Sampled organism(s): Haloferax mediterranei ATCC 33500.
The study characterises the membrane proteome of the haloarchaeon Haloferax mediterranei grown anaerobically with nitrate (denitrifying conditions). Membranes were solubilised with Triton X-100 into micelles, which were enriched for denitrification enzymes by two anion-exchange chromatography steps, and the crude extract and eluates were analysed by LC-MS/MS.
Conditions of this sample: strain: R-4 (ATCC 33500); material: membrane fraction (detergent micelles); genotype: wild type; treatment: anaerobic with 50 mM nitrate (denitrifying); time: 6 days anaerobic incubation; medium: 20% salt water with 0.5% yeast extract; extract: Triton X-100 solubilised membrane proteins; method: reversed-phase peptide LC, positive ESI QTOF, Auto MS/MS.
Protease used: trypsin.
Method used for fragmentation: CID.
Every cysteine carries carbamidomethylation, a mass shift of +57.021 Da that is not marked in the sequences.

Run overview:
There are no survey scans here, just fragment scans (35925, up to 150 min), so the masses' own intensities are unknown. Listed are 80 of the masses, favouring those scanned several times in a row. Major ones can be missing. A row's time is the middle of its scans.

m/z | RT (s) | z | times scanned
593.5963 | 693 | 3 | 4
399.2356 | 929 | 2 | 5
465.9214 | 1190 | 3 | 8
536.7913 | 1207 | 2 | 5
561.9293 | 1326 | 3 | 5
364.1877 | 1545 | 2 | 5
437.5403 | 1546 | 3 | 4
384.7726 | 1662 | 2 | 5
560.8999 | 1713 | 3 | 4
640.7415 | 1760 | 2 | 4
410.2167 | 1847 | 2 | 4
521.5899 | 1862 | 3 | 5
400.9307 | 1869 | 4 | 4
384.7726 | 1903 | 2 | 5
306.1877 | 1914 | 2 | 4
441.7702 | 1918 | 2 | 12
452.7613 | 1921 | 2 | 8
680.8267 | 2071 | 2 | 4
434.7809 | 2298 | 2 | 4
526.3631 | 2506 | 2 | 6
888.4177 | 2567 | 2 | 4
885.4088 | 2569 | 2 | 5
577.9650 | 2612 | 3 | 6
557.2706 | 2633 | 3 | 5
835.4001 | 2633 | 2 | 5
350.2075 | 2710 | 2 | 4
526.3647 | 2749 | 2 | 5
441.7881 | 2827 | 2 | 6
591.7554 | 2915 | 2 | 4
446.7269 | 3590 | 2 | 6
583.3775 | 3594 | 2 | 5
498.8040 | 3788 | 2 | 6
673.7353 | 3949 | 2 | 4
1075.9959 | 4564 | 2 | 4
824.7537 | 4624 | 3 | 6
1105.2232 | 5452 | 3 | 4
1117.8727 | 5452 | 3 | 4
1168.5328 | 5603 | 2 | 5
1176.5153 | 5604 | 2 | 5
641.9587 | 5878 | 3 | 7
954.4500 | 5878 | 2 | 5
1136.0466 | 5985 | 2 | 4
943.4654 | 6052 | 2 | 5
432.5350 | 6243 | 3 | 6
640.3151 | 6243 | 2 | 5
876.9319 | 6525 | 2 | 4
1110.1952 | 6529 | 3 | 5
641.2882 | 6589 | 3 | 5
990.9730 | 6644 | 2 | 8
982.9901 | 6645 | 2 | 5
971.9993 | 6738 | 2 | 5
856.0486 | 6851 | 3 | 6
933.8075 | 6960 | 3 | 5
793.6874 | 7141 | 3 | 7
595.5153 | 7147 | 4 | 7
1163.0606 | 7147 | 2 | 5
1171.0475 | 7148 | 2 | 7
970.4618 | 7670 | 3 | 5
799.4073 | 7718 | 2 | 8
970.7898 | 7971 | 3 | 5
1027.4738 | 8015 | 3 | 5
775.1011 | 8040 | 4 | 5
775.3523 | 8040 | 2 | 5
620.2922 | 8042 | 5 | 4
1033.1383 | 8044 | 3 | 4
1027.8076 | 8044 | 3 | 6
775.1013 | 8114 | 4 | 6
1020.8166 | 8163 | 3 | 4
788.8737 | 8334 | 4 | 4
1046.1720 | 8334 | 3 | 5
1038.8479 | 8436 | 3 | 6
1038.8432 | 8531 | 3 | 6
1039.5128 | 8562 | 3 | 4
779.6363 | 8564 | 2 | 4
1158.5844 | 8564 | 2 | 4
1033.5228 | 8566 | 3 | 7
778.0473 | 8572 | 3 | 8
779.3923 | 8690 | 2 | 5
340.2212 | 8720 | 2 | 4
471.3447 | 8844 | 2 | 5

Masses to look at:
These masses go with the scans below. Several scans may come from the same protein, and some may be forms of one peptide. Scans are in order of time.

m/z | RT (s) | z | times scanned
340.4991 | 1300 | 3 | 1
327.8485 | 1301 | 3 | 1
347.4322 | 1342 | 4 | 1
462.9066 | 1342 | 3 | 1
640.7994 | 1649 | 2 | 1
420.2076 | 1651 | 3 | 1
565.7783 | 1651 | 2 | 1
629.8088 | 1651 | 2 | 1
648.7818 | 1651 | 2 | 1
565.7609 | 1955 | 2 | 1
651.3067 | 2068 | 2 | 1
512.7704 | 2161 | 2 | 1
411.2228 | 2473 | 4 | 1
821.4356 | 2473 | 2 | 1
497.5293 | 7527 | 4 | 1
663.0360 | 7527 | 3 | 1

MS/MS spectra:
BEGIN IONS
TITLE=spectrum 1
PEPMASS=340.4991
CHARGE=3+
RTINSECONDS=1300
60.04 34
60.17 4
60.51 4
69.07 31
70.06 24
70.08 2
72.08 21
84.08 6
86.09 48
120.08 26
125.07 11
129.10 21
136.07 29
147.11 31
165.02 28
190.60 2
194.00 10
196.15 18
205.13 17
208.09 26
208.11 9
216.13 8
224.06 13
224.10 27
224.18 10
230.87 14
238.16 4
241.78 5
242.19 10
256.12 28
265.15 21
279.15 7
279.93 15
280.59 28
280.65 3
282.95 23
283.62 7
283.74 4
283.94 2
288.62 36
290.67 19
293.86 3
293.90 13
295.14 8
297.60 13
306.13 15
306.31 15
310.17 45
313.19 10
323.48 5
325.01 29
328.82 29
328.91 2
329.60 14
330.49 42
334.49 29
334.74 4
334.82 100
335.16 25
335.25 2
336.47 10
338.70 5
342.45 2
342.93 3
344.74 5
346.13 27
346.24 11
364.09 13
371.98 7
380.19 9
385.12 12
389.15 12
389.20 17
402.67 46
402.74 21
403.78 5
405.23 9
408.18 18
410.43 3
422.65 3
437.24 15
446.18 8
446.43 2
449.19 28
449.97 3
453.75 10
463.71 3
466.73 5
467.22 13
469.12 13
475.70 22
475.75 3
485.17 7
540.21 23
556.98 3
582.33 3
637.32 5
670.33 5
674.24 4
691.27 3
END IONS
Best match: SKIDEVYK with a calcium ion in place of two protons (+37.947 Da); the site is not settled (0.90)
Source protein: proline dehydrogenase (yusM, I3R1E5)
Identified fragments: {"imm. V": 72.08, "imm. L/I": 86.09, "imm. Y": 136.07, "y(1)": 147.11, "b(2)": 216.13, "y(4)++": 288.62, "b(5)-NH3++": 297.60, "b(5)++": 306.13, "y(2)": 310.17, "precursor-H2O+++": 334.49, "precursor-NH3+++": 334.82, "y(5)++": 346.13, "y(6)++": 402.67, "y(7)++": 466.73, "y(5)-NH3": 674.24, "y(5)": 691.27}

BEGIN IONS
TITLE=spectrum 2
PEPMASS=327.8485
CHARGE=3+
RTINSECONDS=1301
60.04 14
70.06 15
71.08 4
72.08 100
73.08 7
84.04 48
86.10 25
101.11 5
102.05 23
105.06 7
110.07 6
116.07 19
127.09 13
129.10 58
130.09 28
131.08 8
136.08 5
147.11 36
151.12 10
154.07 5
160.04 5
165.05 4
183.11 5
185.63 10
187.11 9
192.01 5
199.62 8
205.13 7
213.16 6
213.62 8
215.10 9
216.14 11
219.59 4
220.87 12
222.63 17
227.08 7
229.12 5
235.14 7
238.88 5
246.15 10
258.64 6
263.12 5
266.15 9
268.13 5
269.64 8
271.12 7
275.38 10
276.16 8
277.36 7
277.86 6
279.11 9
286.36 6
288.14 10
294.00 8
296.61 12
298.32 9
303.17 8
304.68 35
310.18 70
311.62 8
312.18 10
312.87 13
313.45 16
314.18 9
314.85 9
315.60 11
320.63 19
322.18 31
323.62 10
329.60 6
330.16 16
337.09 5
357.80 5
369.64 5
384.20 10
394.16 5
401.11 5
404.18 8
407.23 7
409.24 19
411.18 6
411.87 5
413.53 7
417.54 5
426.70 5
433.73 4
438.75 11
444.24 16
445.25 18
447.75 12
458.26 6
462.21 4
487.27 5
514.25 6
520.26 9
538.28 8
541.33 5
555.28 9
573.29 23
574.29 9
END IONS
Against scan 1, this peptide measures about 37.95 Da lighter. Shared peaks include scan 1's b(2) and y(2). Shifted by that mass, divided by the ion's charge: that scan's y(4)++ to 269.64, y(7)++ to 447.75.
Best match: SKIDEVYK (0.95)
Source protein: proline dehydrogenase (yusM, I3R1E5)
Identified fragments: {"a(1)": 60.04, "imm. V": 72.08, "imm. E-H2O": 84.04, "imm. L/I": 86.10, "imm. K": 101.11, "imm. E": 102.05, "y(1)-H2O": 129.10, "imm. Y": 136.08, "y(3)++": 205.13, "b(4)-H2O++": 213.62, "b(2)": 216.14, "b(4)++": 222.63, "y(4)++": 269.64, "y(2)": 310.18, "precursor-NH3+++": 322.18, "y(3)": 409.24, "y(7)-H2O++": 438.75, "b(4)": 444.24, "y(7)++": 447.75, "y(4)": 538.28, "b(5)-H2O": 555.28, "b(5)": 573.29}

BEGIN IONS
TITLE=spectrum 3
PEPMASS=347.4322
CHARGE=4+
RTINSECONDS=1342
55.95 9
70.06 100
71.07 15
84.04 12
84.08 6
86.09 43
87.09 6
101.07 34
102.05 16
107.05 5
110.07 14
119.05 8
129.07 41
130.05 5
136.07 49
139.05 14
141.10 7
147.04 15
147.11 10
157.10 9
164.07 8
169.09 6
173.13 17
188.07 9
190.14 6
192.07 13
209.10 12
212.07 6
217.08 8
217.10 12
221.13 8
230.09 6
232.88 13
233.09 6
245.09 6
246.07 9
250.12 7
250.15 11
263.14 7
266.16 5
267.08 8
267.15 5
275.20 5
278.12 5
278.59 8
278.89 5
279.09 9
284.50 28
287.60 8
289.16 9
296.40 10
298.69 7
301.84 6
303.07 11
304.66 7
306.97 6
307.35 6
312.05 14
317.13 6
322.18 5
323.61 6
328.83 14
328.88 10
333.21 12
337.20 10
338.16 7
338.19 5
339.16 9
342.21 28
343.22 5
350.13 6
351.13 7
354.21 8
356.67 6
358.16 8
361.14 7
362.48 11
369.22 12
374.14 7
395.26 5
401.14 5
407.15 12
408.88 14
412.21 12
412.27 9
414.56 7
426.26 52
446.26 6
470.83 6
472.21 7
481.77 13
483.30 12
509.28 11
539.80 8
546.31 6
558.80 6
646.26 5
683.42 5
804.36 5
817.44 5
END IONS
Best match: GAYDEPASIAHKK (0.99)
Source protein: proline dehydrogenase (yusM, I3R1E5)
Identified fragments: {"imm. P": 70.06, "imm. K-NH3": 84.08, "imm. L/I": 86.09, "a(2)": 101.07, "imm. E": 102.05, "imm. H": 110.07, "b(2)": 129.07, "imm. Y": 136.07, "y(1)": 147.11, "internal AH": 209.10, "internal HK": 266.16, "y(2)": 275.20, "y(8)+++": 284.50, "y(5)++": 298.69, "internal IAH": 322.18, "y(6)-H2O++": 333.21, "internal AHK": 337.20, "y(6)++": 342.21, "internal AYD": 350.13, "y(7)-NH3++": 369.22, "b(4)": 407.15, "y(3)": 412.27, "y(8)++": 426.26, "y(9)-H2O++": 481.77, "y(4)": 483.30, "y(6)": 683.42}

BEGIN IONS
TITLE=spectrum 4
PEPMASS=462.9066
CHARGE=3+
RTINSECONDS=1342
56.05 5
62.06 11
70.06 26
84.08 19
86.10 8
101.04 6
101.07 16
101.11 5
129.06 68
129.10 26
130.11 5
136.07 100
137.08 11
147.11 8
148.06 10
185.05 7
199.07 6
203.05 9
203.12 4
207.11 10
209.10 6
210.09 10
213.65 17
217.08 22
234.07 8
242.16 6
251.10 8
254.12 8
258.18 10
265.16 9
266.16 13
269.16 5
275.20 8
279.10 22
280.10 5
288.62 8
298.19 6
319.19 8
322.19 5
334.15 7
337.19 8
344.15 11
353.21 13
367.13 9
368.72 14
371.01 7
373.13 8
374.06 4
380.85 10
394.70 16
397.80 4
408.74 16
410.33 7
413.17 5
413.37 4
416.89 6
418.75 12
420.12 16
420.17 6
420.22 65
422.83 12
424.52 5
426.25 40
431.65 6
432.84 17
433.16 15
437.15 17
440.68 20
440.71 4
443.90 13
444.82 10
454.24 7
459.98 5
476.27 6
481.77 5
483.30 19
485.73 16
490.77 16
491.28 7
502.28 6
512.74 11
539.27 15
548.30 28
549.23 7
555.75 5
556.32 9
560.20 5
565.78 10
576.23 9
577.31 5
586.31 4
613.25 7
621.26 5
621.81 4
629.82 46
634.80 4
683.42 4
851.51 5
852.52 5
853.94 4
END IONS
Same neutral mass as scan 3, at another charge and at about the same time. Shared peaks include that scan's b(2), y(1), y(2), y(4), y(6) and y(8)++.
Best match: GAYDEPASIAHKK (0.99)
Source protein: proline dehydrogenase (yusM, I3R1E5)
Identified fragments: {"imm. P": 70.06, "imm. K-NH3": 84.08, "imm. L/I": 86.10, "a(2)": 101.07, "b(2)": 129.06, "imm. Y": 136.07, "y(1)": 147.11, "y(2)-NH3": 258.18, "y(2)": 275.20, "y(7)-H2O++": 368.72, "y(11)+++": 420.22, "y(8)++": 426.25, "y(9)-H2O++": 481.77, "y(4)": 483.30, "y(9)++": 490.77, "y(10)-H2O++": 539.27, "y(10)++": 548.30, "internal PASIAH": 577.31, "y(11)++": 629.82, "y(6)": 683.42, "y(8)": 851.51, "y(8) isotope": 852.52}

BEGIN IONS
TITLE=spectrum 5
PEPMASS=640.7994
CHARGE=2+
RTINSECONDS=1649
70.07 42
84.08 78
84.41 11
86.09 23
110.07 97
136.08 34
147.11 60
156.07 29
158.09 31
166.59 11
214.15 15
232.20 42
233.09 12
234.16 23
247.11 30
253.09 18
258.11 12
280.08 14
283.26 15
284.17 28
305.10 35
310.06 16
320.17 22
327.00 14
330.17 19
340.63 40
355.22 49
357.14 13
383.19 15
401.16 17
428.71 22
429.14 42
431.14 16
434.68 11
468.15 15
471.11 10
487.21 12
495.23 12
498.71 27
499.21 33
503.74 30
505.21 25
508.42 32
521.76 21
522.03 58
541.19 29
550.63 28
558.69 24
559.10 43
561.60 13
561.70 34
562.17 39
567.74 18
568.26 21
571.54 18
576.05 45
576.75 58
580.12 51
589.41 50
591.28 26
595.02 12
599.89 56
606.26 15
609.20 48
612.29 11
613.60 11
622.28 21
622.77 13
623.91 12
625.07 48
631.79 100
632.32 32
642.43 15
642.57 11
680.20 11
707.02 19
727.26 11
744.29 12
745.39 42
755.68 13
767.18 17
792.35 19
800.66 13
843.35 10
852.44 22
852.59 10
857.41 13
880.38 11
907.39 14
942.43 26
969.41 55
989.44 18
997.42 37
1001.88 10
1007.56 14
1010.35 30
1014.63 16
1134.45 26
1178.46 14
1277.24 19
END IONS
Best match: unidentified

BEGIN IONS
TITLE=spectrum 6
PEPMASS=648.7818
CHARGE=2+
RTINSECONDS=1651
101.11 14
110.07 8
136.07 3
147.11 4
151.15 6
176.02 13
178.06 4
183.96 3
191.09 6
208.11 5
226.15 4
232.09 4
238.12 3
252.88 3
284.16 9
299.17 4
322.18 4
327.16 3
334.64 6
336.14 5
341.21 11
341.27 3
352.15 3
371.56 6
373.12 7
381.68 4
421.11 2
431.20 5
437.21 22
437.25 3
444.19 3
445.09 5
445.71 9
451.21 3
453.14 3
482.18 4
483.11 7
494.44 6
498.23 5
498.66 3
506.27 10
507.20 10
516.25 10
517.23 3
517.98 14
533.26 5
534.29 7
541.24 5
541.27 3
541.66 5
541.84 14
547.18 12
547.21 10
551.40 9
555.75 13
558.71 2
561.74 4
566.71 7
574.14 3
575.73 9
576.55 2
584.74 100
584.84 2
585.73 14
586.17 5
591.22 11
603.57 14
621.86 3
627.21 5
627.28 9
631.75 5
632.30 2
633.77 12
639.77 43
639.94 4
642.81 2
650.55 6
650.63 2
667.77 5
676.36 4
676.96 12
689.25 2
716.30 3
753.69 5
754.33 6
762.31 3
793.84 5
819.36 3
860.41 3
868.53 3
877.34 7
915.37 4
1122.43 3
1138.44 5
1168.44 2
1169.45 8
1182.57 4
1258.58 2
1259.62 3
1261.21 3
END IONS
Best match: unidentified

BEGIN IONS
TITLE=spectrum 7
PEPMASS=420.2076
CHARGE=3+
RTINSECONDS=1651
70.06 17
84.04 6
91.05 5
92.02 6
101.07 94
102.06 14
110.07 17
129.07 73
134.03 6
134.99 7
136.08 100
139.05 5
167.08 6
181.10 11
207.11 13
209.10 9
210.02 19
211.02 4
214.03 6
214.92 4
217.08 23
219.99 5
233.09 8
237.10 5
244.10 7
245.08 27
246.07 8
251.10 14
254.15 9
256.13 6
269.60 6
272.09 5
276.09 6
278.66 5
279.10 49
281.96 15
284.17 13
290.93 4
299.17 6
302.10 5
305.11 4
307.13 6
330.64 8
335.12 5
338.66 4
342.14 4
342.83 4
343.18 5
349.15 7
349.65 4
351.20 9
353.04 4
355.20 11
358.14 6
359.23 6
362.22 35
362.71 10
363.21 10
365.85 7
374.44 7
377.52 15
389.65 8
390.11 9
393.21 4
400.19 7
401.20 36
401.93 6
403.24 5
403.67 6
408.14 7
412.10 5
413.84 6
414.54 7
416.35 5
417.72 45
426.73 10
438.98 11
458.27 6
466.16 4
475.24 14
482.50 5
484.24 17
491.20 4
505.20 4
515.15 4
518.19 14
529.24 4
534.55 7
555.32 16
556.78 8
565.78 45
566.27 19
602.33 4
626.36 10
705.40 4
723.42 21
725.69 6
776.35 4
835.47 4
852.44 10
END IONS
Against scan 4, the neutral mass is about 128.10 Da lighter. Recurring here: scan 4's b(2). Moved by the same mass, divided by the ion's charge: that scan's y(4) to 355.20 (y(3) here), y(6) to 555.32 (y(5) here), y(8) to 723.42 (y(7) here), y(9)++ to 426.73 (y(8)++ here), y(10)++ to 484.24 (y(9)++ here).
Best match: GAYDEPASIAHK (0.99)
Source protein: proline dehydrogenase (yusM, I3R1E5)
Identified fragments: {"imm. P": 70.06, "imm. E-H2O": 84.04, "a(2)": 101.07, "imm. E": 102.06, "imm. H": 110.07, "b(2)": 129.07, "imm. Y": 136.08, "internal DE": 245.08, "internal PAS": 256.13, "internal YD": 279.10, "y(2)": 284.17, "y(3)": 355.20, "y(7)++": 362.22, "y(11)+++": 401.20, "precursor-NH3+++": 414.54, "y(8)-H2O++": 417.72, "y(8)++": 426.73, "y(9)-H2O++": 475.24, "y(9)++": 484.24, "b(5)-H2O": 518.19, "y(5)": 555.32, "y(10)-H2O++": 556.78, "y(10)++": 565.78, "y(6)": 626.36, "y(7)-H2O": 705.40, "y(7)": 723.42}

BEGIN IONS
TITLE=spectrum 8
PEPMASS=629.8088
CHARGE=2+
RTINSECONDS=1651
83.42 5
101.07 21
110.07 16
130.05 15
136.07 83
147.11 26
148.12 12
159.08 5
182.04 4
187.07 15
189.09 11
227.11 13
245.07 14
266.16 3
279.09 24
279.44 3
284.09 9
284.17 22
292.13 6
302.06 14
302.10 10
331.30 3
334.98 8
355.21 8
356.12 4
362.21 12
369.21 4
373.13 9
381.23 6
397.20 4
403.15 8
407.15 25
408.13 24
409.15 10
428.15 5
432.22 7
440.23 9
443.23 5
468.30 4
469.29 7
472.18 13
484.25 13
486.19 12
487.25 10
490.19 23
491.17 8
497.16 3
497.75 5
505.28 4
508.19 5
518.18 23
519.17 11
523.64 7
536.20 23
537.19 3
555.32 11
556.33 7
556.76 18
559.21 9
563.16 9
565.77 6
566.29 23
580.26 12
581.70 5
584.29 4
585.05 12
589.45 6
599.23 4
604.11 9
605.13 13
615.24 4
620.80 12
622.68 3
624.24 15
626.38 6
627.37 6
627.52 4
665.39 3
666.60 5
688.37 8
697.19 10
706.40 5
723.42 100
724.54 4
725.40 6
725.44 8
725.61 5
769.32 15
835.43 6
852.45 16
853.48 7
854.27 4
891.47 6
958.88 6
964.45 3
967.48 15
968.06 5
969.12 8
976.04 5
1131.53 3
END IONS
The same neutral mass as scan 7, in a different charge state and at about the same time. Shared peaks include that scan's y(2), y(3), y(5), y(7), y(7)++, y(9)++ and y(10)++.
Best match: GAYDEPASIAHK (0.99)
Source protein: proline dehydrogenase (yusM, I3R1E5)
Identified fragments: {"imm. H": 110.07, "imm. Y": 136.07, "y(1)": 147.11, "internal AS": 159.08, "y(2)": 284.17, "b(3)": 292.13, "y(3)": 355.21, "y(7)++": 362.21, "b(4)": 407.15, "y(4)": 468.30, "y(9)++": 484.25, "b(5)-H2O": 518.18, "b(5)": 536.20, "y(5)": 555.32, "b(11)++": 556.76, "y(10)++": 565.77, "b(6)-H2O": 615.24, "precursor-H2O++": 620.80, "y(7)-NH3": 706.40, "y(7)": 723.42, "y(8)-NH3": 835.43, "y(8)": 852.45, "y(9)": 967.48}

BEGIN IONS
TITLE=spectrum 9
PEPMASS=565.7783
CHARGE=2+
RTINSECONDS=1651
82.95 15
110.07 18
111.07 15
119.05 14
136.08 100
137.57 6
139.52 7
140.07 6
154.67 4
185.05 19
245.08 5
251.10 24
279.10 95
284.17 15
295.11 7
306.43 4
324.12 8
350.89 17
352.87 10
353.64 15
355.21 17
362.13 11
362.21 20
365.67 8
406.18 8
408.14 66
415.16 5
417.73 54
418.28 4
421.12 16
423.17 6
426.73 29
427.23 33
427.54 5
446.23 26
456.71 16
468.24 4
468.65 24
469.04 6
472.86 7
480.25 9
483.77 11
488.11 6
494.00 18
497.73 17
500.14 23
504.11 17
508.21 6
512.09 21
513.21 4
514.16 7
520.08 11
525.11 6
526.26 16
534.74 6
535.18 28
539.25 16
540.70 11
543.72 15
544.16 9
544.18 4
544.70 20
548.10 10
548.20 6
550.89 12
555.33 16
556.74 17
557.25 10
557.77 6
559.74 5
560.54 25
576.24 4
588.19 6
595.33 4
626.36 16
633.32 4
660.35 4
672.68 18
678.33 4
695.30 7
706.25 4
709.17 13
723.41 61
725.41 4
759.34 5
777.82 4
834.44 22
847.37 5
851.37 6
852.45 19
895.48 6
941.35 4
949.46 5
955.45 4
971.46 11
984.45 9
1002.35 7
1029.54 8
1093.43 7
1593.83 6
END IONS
Relative to scan 7, this peptide measures about 128.06 Da lighter. Recurring here: scan 7's y(2), y(3), y(5), y(6), y(7), y(7)++ and y(8)++.
Best match: YDEPASIAHK (0.99)
Source protein: proline dehydrogenase (yusM, I3R1E5)
Identified fragments: {"imm. H": 110.07, "imm. Y": 136.08, "internal DE": 245.08, "a(2)": 251.10, "b(2)": 279.10, "y(2)": 284.17, "y(3)": 355.21, "y(7)++": 362.21, "b(3)": 408.14, "y(8)-H2O++": 417.73, "y(8)++": 426.73, "y(5)": 555.33, "b(5)": 576.24, "y(6)": 626.36, "y(7)": 723.41, "y(8)-H2O": 834.44, "b(8)": 847.37, "y(8)": 852.45, "y(9)-H2O": 949.46, "b(9)": 984.45}

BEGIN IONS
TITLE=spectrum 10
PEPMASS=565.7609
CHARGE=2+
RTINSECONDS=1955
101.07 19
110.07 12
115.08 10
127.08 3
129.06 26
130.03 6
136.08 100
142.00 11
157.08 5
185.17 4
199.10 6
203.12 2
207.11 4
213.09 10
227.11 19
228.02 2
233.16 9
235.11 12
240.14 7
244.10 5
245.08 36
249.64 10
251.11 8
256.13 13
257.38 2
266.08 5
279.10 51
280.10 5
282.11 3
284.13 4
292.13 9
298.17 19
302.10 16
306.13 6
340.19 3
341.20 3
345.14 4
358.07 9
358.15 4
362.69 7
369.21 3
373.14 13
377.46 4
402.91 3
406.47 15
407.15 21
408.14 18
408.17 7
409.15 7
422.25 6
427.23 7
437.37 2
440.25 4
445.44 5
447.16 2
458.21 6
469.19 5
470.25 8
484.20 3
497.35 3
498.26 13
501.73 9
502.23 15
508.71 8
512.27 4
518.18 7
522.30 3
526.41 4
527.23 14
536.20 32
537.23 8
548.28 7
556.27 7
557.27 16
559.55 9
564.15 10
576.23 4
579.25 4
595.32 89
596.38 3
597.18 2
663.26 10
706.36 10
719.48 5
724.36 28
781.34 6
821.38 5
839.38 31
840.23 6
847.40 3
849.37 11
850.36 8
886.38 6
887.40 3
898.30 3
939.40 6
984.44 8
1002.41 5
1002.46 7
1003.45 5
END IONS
Compared with scan 7, this peptide measures about 128.09 Da lighter. Shared peaks include scan 7's b(2). Shifted by that mass, divided by the ion's charge: that scan's y(3) to 227.11 (y(2) here), y(5) to 427.23 (y(4) here), y(6) to 498.26 (y(5) here), y(7) to 595.32 (y(6) here), y(7)++ to 298.17 (y(6)++ here).
Best match: GAYDEPASIAH (0.99)
Source protein: proline dehydrogenase (yusM, I3R1E5)
Identified fragments: {"a(2)": 101.07, "imm. H": 110.07, "b(2)": 129.06, "imm. Y": 136.08, "y(2)": 227.11, "internal AY": 235.11, "internal DE": 245.08, "y(5)++": 249.64, "internal YD": 279.10, "b(3)": 292.13, "y(6)++": 298.17, "y(3)": 340.19, "internal PASI": 369.21, "b(4)": 407.15, "internal YDE": 408.14, "y(4)": 427.23, "internal PASIA": 440.25, "y(5)": 498.26, "y(9)++": 501.73, "b(5)-H2O": 518.18, "b(5)": 536.20, "y(6)": 595.32, "y(7)-H2O": 706.36, "y(7)": 724.36, "y(8)-H2O": 821.38, "y(8)": 839.38, "b(9)-H2O": 886.38, "y(9)-H2O": 984.44, "y(9)": 1002.46}

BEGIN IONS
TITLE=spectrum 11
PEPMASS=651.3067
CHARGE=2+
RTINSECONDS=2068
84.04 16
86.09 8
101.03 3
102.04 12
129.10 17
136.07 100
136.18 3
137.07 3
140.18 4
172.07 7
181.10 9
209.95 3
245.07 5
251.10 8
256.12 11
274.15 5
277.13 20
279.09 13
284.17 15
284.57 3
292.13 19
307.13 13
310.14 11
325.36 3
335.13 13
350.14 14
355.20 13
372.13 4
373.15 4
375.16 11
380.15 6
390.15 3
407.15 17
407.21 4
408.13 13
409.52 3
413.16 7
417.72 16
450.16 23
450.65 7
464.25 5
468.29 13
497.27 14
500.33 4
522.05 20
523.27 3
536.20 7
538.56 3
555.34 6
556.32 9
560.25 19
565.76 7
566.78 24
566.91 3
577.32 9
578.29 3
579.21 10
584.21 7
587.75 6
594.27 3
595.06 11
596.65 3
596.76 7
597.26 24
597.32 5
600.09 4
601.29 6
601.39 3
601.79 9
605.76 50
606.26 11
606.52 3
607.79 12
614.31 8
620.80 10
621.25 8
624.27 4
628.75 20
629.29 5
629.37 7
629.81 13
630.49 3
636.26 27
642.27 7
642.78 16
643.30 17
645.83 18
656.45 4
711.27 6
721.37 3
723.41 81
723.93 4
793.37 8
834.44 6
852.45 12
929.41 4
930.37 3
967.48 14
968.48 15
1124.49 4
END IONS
Against scan 8, this peptide measures about 43.00 Da heavier. The peaks in common include scan 8's y(2), y(3), y(4), y(7), y(8) and y(9). Moved by the same mass: scan 8's b(3) to 335.13, b(5) to 579.21.
Best match: (+43.01)-GAYDEPASIAHK (0.85)
Source protein: proline dehydrogenase (yusM, I3R1E5)
Identified fragments: {"imm. E-H2O": 84.04, "imm. L/I": 86.09, "b(1)": 101.03, "y(1)-H2O": 129.10, "imm. Y": 136.07, "b(2)": 172.07, "y(2)": 284.17, "a(3)": 307.13, "b(3)": 335.13, "internal AYD": 350.14, "y(3)": 355.20, "y(8)-H2O++": 417.72, "b(4)": 450.16, "y(4)": 468.29, "b(5)": 579.21, "y(11)++": 601.29, "y(11)++ isotope": 601.79, "y(7)": 723.41, "y(8)-H2O": 834.44, "y(8)": 852.45, "b(9)-H2O": 929.41, "y(9)": 967.48, "y(9) isotope": 968.48}

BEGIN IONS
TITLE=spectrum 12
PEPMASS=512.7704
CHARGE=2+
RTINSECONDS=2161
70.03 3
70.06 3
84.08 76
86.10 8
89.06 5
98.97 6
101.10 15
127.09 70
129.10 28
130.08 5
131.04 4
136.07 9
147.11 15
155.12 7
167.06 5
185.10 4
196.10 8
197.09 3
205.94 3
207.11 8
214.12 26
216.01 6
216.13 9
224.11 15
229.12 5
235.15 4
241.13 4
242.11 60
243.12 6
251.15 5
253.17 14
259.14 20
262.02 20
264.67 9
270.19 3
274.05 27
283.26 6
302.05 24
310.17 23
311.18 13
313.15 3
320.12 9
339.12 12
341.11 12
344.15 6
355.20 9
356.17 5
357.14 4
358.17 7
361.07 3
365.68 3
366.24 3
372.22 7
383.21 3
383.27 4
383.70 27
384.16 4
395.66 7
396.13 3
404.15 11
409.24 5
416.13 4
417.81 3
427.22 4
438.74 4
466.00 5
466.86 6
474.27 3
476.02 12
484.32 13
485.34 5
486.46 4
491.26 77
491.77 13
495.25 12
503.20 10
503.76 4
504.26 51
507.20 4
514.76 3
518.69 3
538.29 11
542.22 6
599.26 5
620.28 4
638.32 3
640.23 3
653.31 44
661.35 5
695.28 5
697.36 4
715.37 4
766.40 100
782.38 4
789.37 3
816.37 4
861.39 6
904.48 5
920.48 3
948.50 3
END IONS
Compared with scan 2, this peptide measures about 43.00 Da heavier. The peaks in common include scan 2's y(2), y(3) and y(4). Shifted by that mass: that scan's b(2) to 259.14.
Best match: SK(+43.01)IDEVYK (0.85)
Source protein: proline dehydrogenase (yusM, I3R1E5)
Identified fragments: {"imm. K-NH3": 84.08, "imm. L/I": 86.10, "y(1)-H2O": 129.10, "y(1)-NH3": 130.08, "imm. Y": 136.07, "b(2)-H2O": 241.13, "b(2)-NH3": 242.11, "b(2)": 259.14, "y(2)": 310.17, "b(3)-NH3": 355.20, "b(3)": 372.22, "y(6)++": 383.70, "y(3)": 409.24, "precursor-H2O++": 503.76, "precursor-NH3++": 504.26, "y(4)": 538.29, "b(5)-NH3": 599.26, "y(5)": 653.31, "b(6)-H2O": 697.36, "b(6)": 715.37, "y(6)": 766.40, "b(7)-NH3": 861.39, "y(7)-NH3": 920.48}

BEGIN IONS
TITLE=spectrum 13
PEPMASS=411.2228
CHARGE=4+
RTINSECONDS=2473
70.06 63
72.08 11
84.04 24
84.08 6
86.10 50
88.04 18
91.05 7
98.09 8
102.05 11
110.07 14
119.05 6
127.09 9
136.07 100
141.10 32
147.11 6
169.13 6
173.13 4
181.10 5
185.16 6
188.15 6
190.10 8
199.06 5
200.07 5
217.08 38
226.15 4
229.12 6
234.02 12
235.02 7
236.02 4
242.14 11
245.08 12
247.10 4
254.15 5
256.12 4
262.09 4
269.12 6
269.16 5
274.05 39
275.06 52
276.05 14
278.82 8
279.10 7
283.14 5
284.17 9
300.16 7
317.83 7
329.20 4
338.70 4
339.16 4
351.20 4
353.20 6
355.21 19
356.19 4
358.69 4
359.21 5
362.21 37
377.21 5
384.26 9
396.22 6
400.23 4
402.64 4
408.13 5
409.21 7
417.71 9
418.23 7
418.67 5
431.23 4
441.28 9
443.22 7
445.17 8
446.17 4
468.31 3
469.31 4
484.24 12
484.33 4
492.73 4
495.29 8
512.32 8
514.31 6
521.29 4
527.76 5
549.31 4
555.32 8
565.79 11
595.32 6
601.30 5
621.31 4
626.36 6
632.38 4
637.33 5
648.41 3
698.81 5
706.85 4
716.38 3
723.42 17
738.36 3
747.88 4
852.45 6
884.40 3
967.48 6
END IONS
Compared with scan 11, this peptide measures about 340.26 Da heavier. Recurring here: scan 11's y(2), y(3), y(7), y(8), y(9) and y(11)++. Moved by the same mass: scan 11's b(2) to 512.32 (b(5) here).
Best match: (+43.01)-LVKGAYDEPASIAHK (0.65); alternatively LVK(+43.01)GAYDEPASIAHK (0.20)
The fragments leave the site open.
Source protein: proline dehydrogenase (yusM, I3R1E5)
Identified fragments under the best match: {"imm. P": 70.06, "imm. V": 72.08, "imm. K-NH3": 84.08, "imm. L/I": 86.10, "imm. D": 88.04, "imm. E": 102.05, "imm. H": 110.07, "imm. Y": 136.07, "y(1)": 147.11, "internal DE-CO": 217.08, "internal DE": 245.08, "y(5)-H2O++": 269.16, "internal YD": 279.10, "y(2)": 284.17, "y(7)-H2O++": 353.20, "y(3)": 355.21, "y(7)++": 362.21, "b(3)": 384.26, "b(4)": 441.28, "y(9)++": 484.24, "b(5)-NH3": 495.29, "b(5)": 512.32, "y(5)": 555.32, "y(10)++": 565.79, "y(11)++": 601.30, "y(6)": 626.36, "y(7)": 723.42, "y(8)": 852.45, "y(9)": 967.48}

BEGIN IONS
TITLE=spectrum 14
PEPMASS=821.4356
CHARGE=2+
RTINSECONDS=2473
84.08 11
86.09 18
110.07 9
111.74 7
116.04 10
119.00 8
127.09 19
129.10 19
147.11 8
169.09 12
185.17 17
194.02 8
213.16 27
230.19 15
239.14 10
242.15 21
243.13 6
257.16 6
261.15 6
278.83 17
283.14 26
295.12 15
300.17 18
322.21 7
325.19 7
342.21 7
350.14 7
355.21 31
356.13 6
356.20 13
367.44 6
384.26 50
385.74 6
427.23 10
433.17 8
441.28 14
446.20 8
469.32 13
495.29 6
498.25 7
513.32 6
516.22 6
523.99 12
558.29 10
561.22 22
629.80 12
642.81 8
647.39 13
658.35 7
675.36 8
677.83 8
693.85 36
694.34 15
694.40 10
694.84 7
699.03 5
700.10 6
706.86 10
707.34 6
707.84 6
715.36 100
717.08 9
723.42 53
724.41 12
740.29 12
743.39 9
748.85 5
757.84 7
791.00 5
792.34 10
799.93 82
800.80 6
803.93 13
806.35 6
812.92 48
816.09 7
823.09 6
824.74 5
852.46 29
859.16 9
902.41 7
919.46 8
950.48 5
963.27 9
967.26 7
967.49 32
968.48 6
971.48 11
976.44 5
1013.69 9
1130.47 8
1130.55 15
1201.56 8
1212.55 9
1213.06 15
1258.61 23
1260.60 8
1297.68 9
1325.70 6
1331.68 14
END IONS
Compared with scan 11, this peptide measures about 340.26 Da heavier. Shared peaks include scan 11's y(3), y(7), y(8) and y(9). Shifted by that mass: that scan's b(1) to 441.28 (b(4) here), b(5) to 919.46 (b(8) here).
Best match: LVK(+43.01)GAYDEPASIAHK (0.90)
Source protein: proline dehydrogenase (yusM, I3R1E5)
Identified fragments: {"imm. L/I": 86.09, "a(2)": 185.17, "b(2)": 213.16, "internal K(+43.01)GA": 300.17, "y(3)": 355.21, "b(3)": 384.26, "b(4)": 441.28, "b(5)-NH3": 495.29, "y(12)++": 629.80, "b(6)-NH3": 658.35, "y(13)-NH3++": 706.86, "y(13)++": 715.36, "y(7)": 723.42, "precursor-NH3++": 812.92, "y(8)": 852.46, "b(8)-NH3": 902.41, "b(8)": 919.46, "y(9)": 967.49, "y(10)": 1130.55, "y(12)": 1258.61}

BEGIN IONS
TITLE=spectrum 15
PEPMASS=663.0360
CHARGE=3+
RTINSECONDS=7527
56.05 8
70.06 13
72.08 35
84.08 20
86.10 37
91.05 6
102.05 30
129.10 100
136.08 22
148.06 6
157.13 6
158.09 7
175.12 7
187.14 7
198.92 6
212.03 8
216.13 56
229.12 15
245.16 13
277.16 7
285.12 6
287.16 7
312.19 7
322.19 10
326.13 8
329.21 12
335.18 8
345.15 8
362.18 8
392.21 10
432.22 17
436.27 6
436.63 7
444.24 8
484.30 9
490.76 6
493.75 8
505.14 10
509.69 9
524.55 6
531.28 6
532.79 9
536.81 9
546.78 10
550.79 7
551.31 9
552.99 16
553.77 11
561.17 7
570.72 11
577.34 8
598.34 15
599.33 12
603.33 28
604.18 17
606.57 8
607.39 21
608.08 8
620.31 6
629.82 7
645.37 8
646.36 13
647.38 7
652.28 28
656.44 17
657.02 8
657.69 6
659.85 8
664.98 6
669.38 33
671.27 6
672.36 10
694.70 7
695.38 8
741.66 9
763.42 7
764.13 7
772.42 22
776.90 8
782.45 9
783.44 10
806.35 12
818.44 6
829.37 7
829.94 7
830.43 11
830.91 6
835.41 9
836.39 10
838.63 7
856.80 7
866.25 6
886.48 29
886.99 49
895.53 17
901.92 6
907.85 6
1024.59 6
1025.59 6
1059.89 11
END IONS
Compared with scan 2, this peptide measures about 1005.56 Da heavier. The peaks in common include that scan's b(2) and b(4). Shifted by that mass, divided by the ion's charge: that scan's y(4)++ to 772.42 (y(12)++ here).
Best match: SKIDEVYKELLAYLFR (0.99)
Source protein: proline dehydrogenase (yusM, I3R1E5)
Identified fragments: {"imm. V": 72.08, "imm. K-NH3": 84.08, "imm. L/I": 86.10, "imm. E": 102.05, "imm. Y": 136.08, "y(1)-NH3": 158.09, "y(1)": 175.12, "b(2)": 216.13, "b(3)-NH3": 312.19, "y(2)": 322.19, "b(3)": 329.21, "y(5)++": 335.18, "b(4)": 444.24, "b(9)++": 546.78, "y(4)": 598.34, "b(10)++": 603.33, "y(5)": 669.38, "b(6)": 672.36, "b(12)++": 695.38, "y(12)-H2O++": 763.42, "y(12)++": 772.42, "b(13)++": 776.90, "y(6)": 782.45, "y(13)++": 829.94, "b(7)": 835.41, "y(14)++": 886.48, "y(7)": 895.53, "y(8)": 1024.59, "y(8) isotope": 1025.59}

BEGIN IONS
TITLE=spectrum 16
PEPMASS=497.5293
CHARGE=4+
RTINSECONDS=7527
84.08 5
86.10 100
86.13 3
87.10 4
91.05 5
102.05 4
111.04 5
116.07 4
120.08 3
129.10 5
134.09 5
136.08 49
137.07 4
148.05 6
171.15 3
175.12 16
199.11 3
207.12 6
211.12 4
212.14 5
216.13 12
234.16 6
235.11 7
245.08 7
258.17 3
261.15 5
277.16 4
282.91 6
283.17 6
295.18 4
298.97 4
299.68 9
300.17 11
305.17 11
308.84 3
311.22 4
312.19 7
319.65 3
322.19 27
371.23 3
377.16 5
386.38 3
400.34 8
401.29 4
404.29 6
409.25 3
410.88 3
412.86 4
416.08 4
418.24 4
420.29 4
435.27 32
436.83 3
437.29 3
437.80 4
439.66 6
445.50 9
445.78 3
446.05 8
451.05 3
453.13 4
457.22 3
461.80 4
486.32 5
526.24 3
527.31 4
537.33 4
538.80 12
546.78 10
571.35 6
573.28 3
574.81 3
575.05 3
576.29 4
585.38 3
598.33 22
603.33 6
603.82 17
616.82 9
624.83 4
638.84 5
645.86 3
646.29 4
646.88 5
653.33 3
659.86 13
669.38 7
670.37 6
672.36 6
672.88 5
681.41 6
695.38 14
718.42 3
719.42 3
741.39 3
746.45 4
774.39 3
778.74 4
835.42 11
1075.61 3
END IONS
The same neutral mass as scan 15, at another charge and at about the same time. Shared peaks include that scan's b(7), b(9)++, b(10)++, b(12)++, y(1), y(2), y(4) and y(5).
Best match: SKIDEVYKELLAYLFR (0.99)
Source protein: proline dehydrogenase (yusM, I3R1E5)
Identified fragments: {"imm. K-NH3": 84.08, "imm. L/I": 86.10, "imm. L/I isotope": 87.10, "imm. E": 102.05, "imm. Y": 136.08, "y(1)": 175.12, "b(2)": 216.13, "internal AY": 235.11, "y(4)++": 299.68, "y(2)-NH3": 305.17, "b(3)-NH3": 312.19, "y(2)": 322.19, "y(3)-NH3": 418.24, "y(3)": 435.27, "b(9)++": 546.78, "b(5)": 573.28, "y(4)": 598.33, "b(10)++": 603.33, "b(11)++": 659.86, "y(5)": 669.38, "b(6)": 672.36, "b(12)++": 695.38, "b(7)": 835.42}

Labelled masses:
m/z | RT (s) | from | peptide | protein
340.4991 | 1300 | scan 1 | SKIDEVYK with a calcium ion in place of two protons (+37.947 Da) (unlocalised) | yusM
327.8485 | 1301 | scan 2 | SKIDEVYK | yusM
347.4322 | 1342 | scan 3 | GAYDEPASIAHKK | yusM
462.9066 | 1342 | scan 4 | GAYDEPASIAHKK | yusM
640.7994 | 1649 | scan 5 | unknown | -
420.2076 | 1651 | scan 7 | GAYDEPASIAHK | yusM
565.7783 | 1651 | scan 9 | YDEPASIAHK | yusM
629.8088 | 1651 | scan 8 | GAYDEPASIAHK | yusM
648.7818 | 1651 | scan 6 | unknown | -
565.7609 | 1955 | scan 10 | GAYDEPASIAH | yusM
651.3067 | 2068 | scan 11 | (+43.01)-GAYDEPASIAHK | yusM
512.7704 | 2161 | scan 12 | SK(+43.01)IDEVYK | yusM
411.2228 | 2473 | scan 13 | (+43.01)-LVKGAYDEPASIAHK (site uncertain) | yusM
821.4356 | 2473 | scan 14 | LVK(+43.01)GAYDEPASIAHK | yusM
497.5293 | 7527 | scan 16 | SKIDEVYKELLAYLFR | yusM
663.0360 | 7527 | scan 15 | SKIDEVYKELLAYLFR | yusM

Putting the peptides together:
- Scans 1, 2, 3, 4, 7, 8, 9, 10, 11, 12, 13, 14, 15 and 16: 7 peptides of proline dehydrogenase (yusM, I3R1E5). These scans cover residues 159-174 and 176-191 of its 279 residues.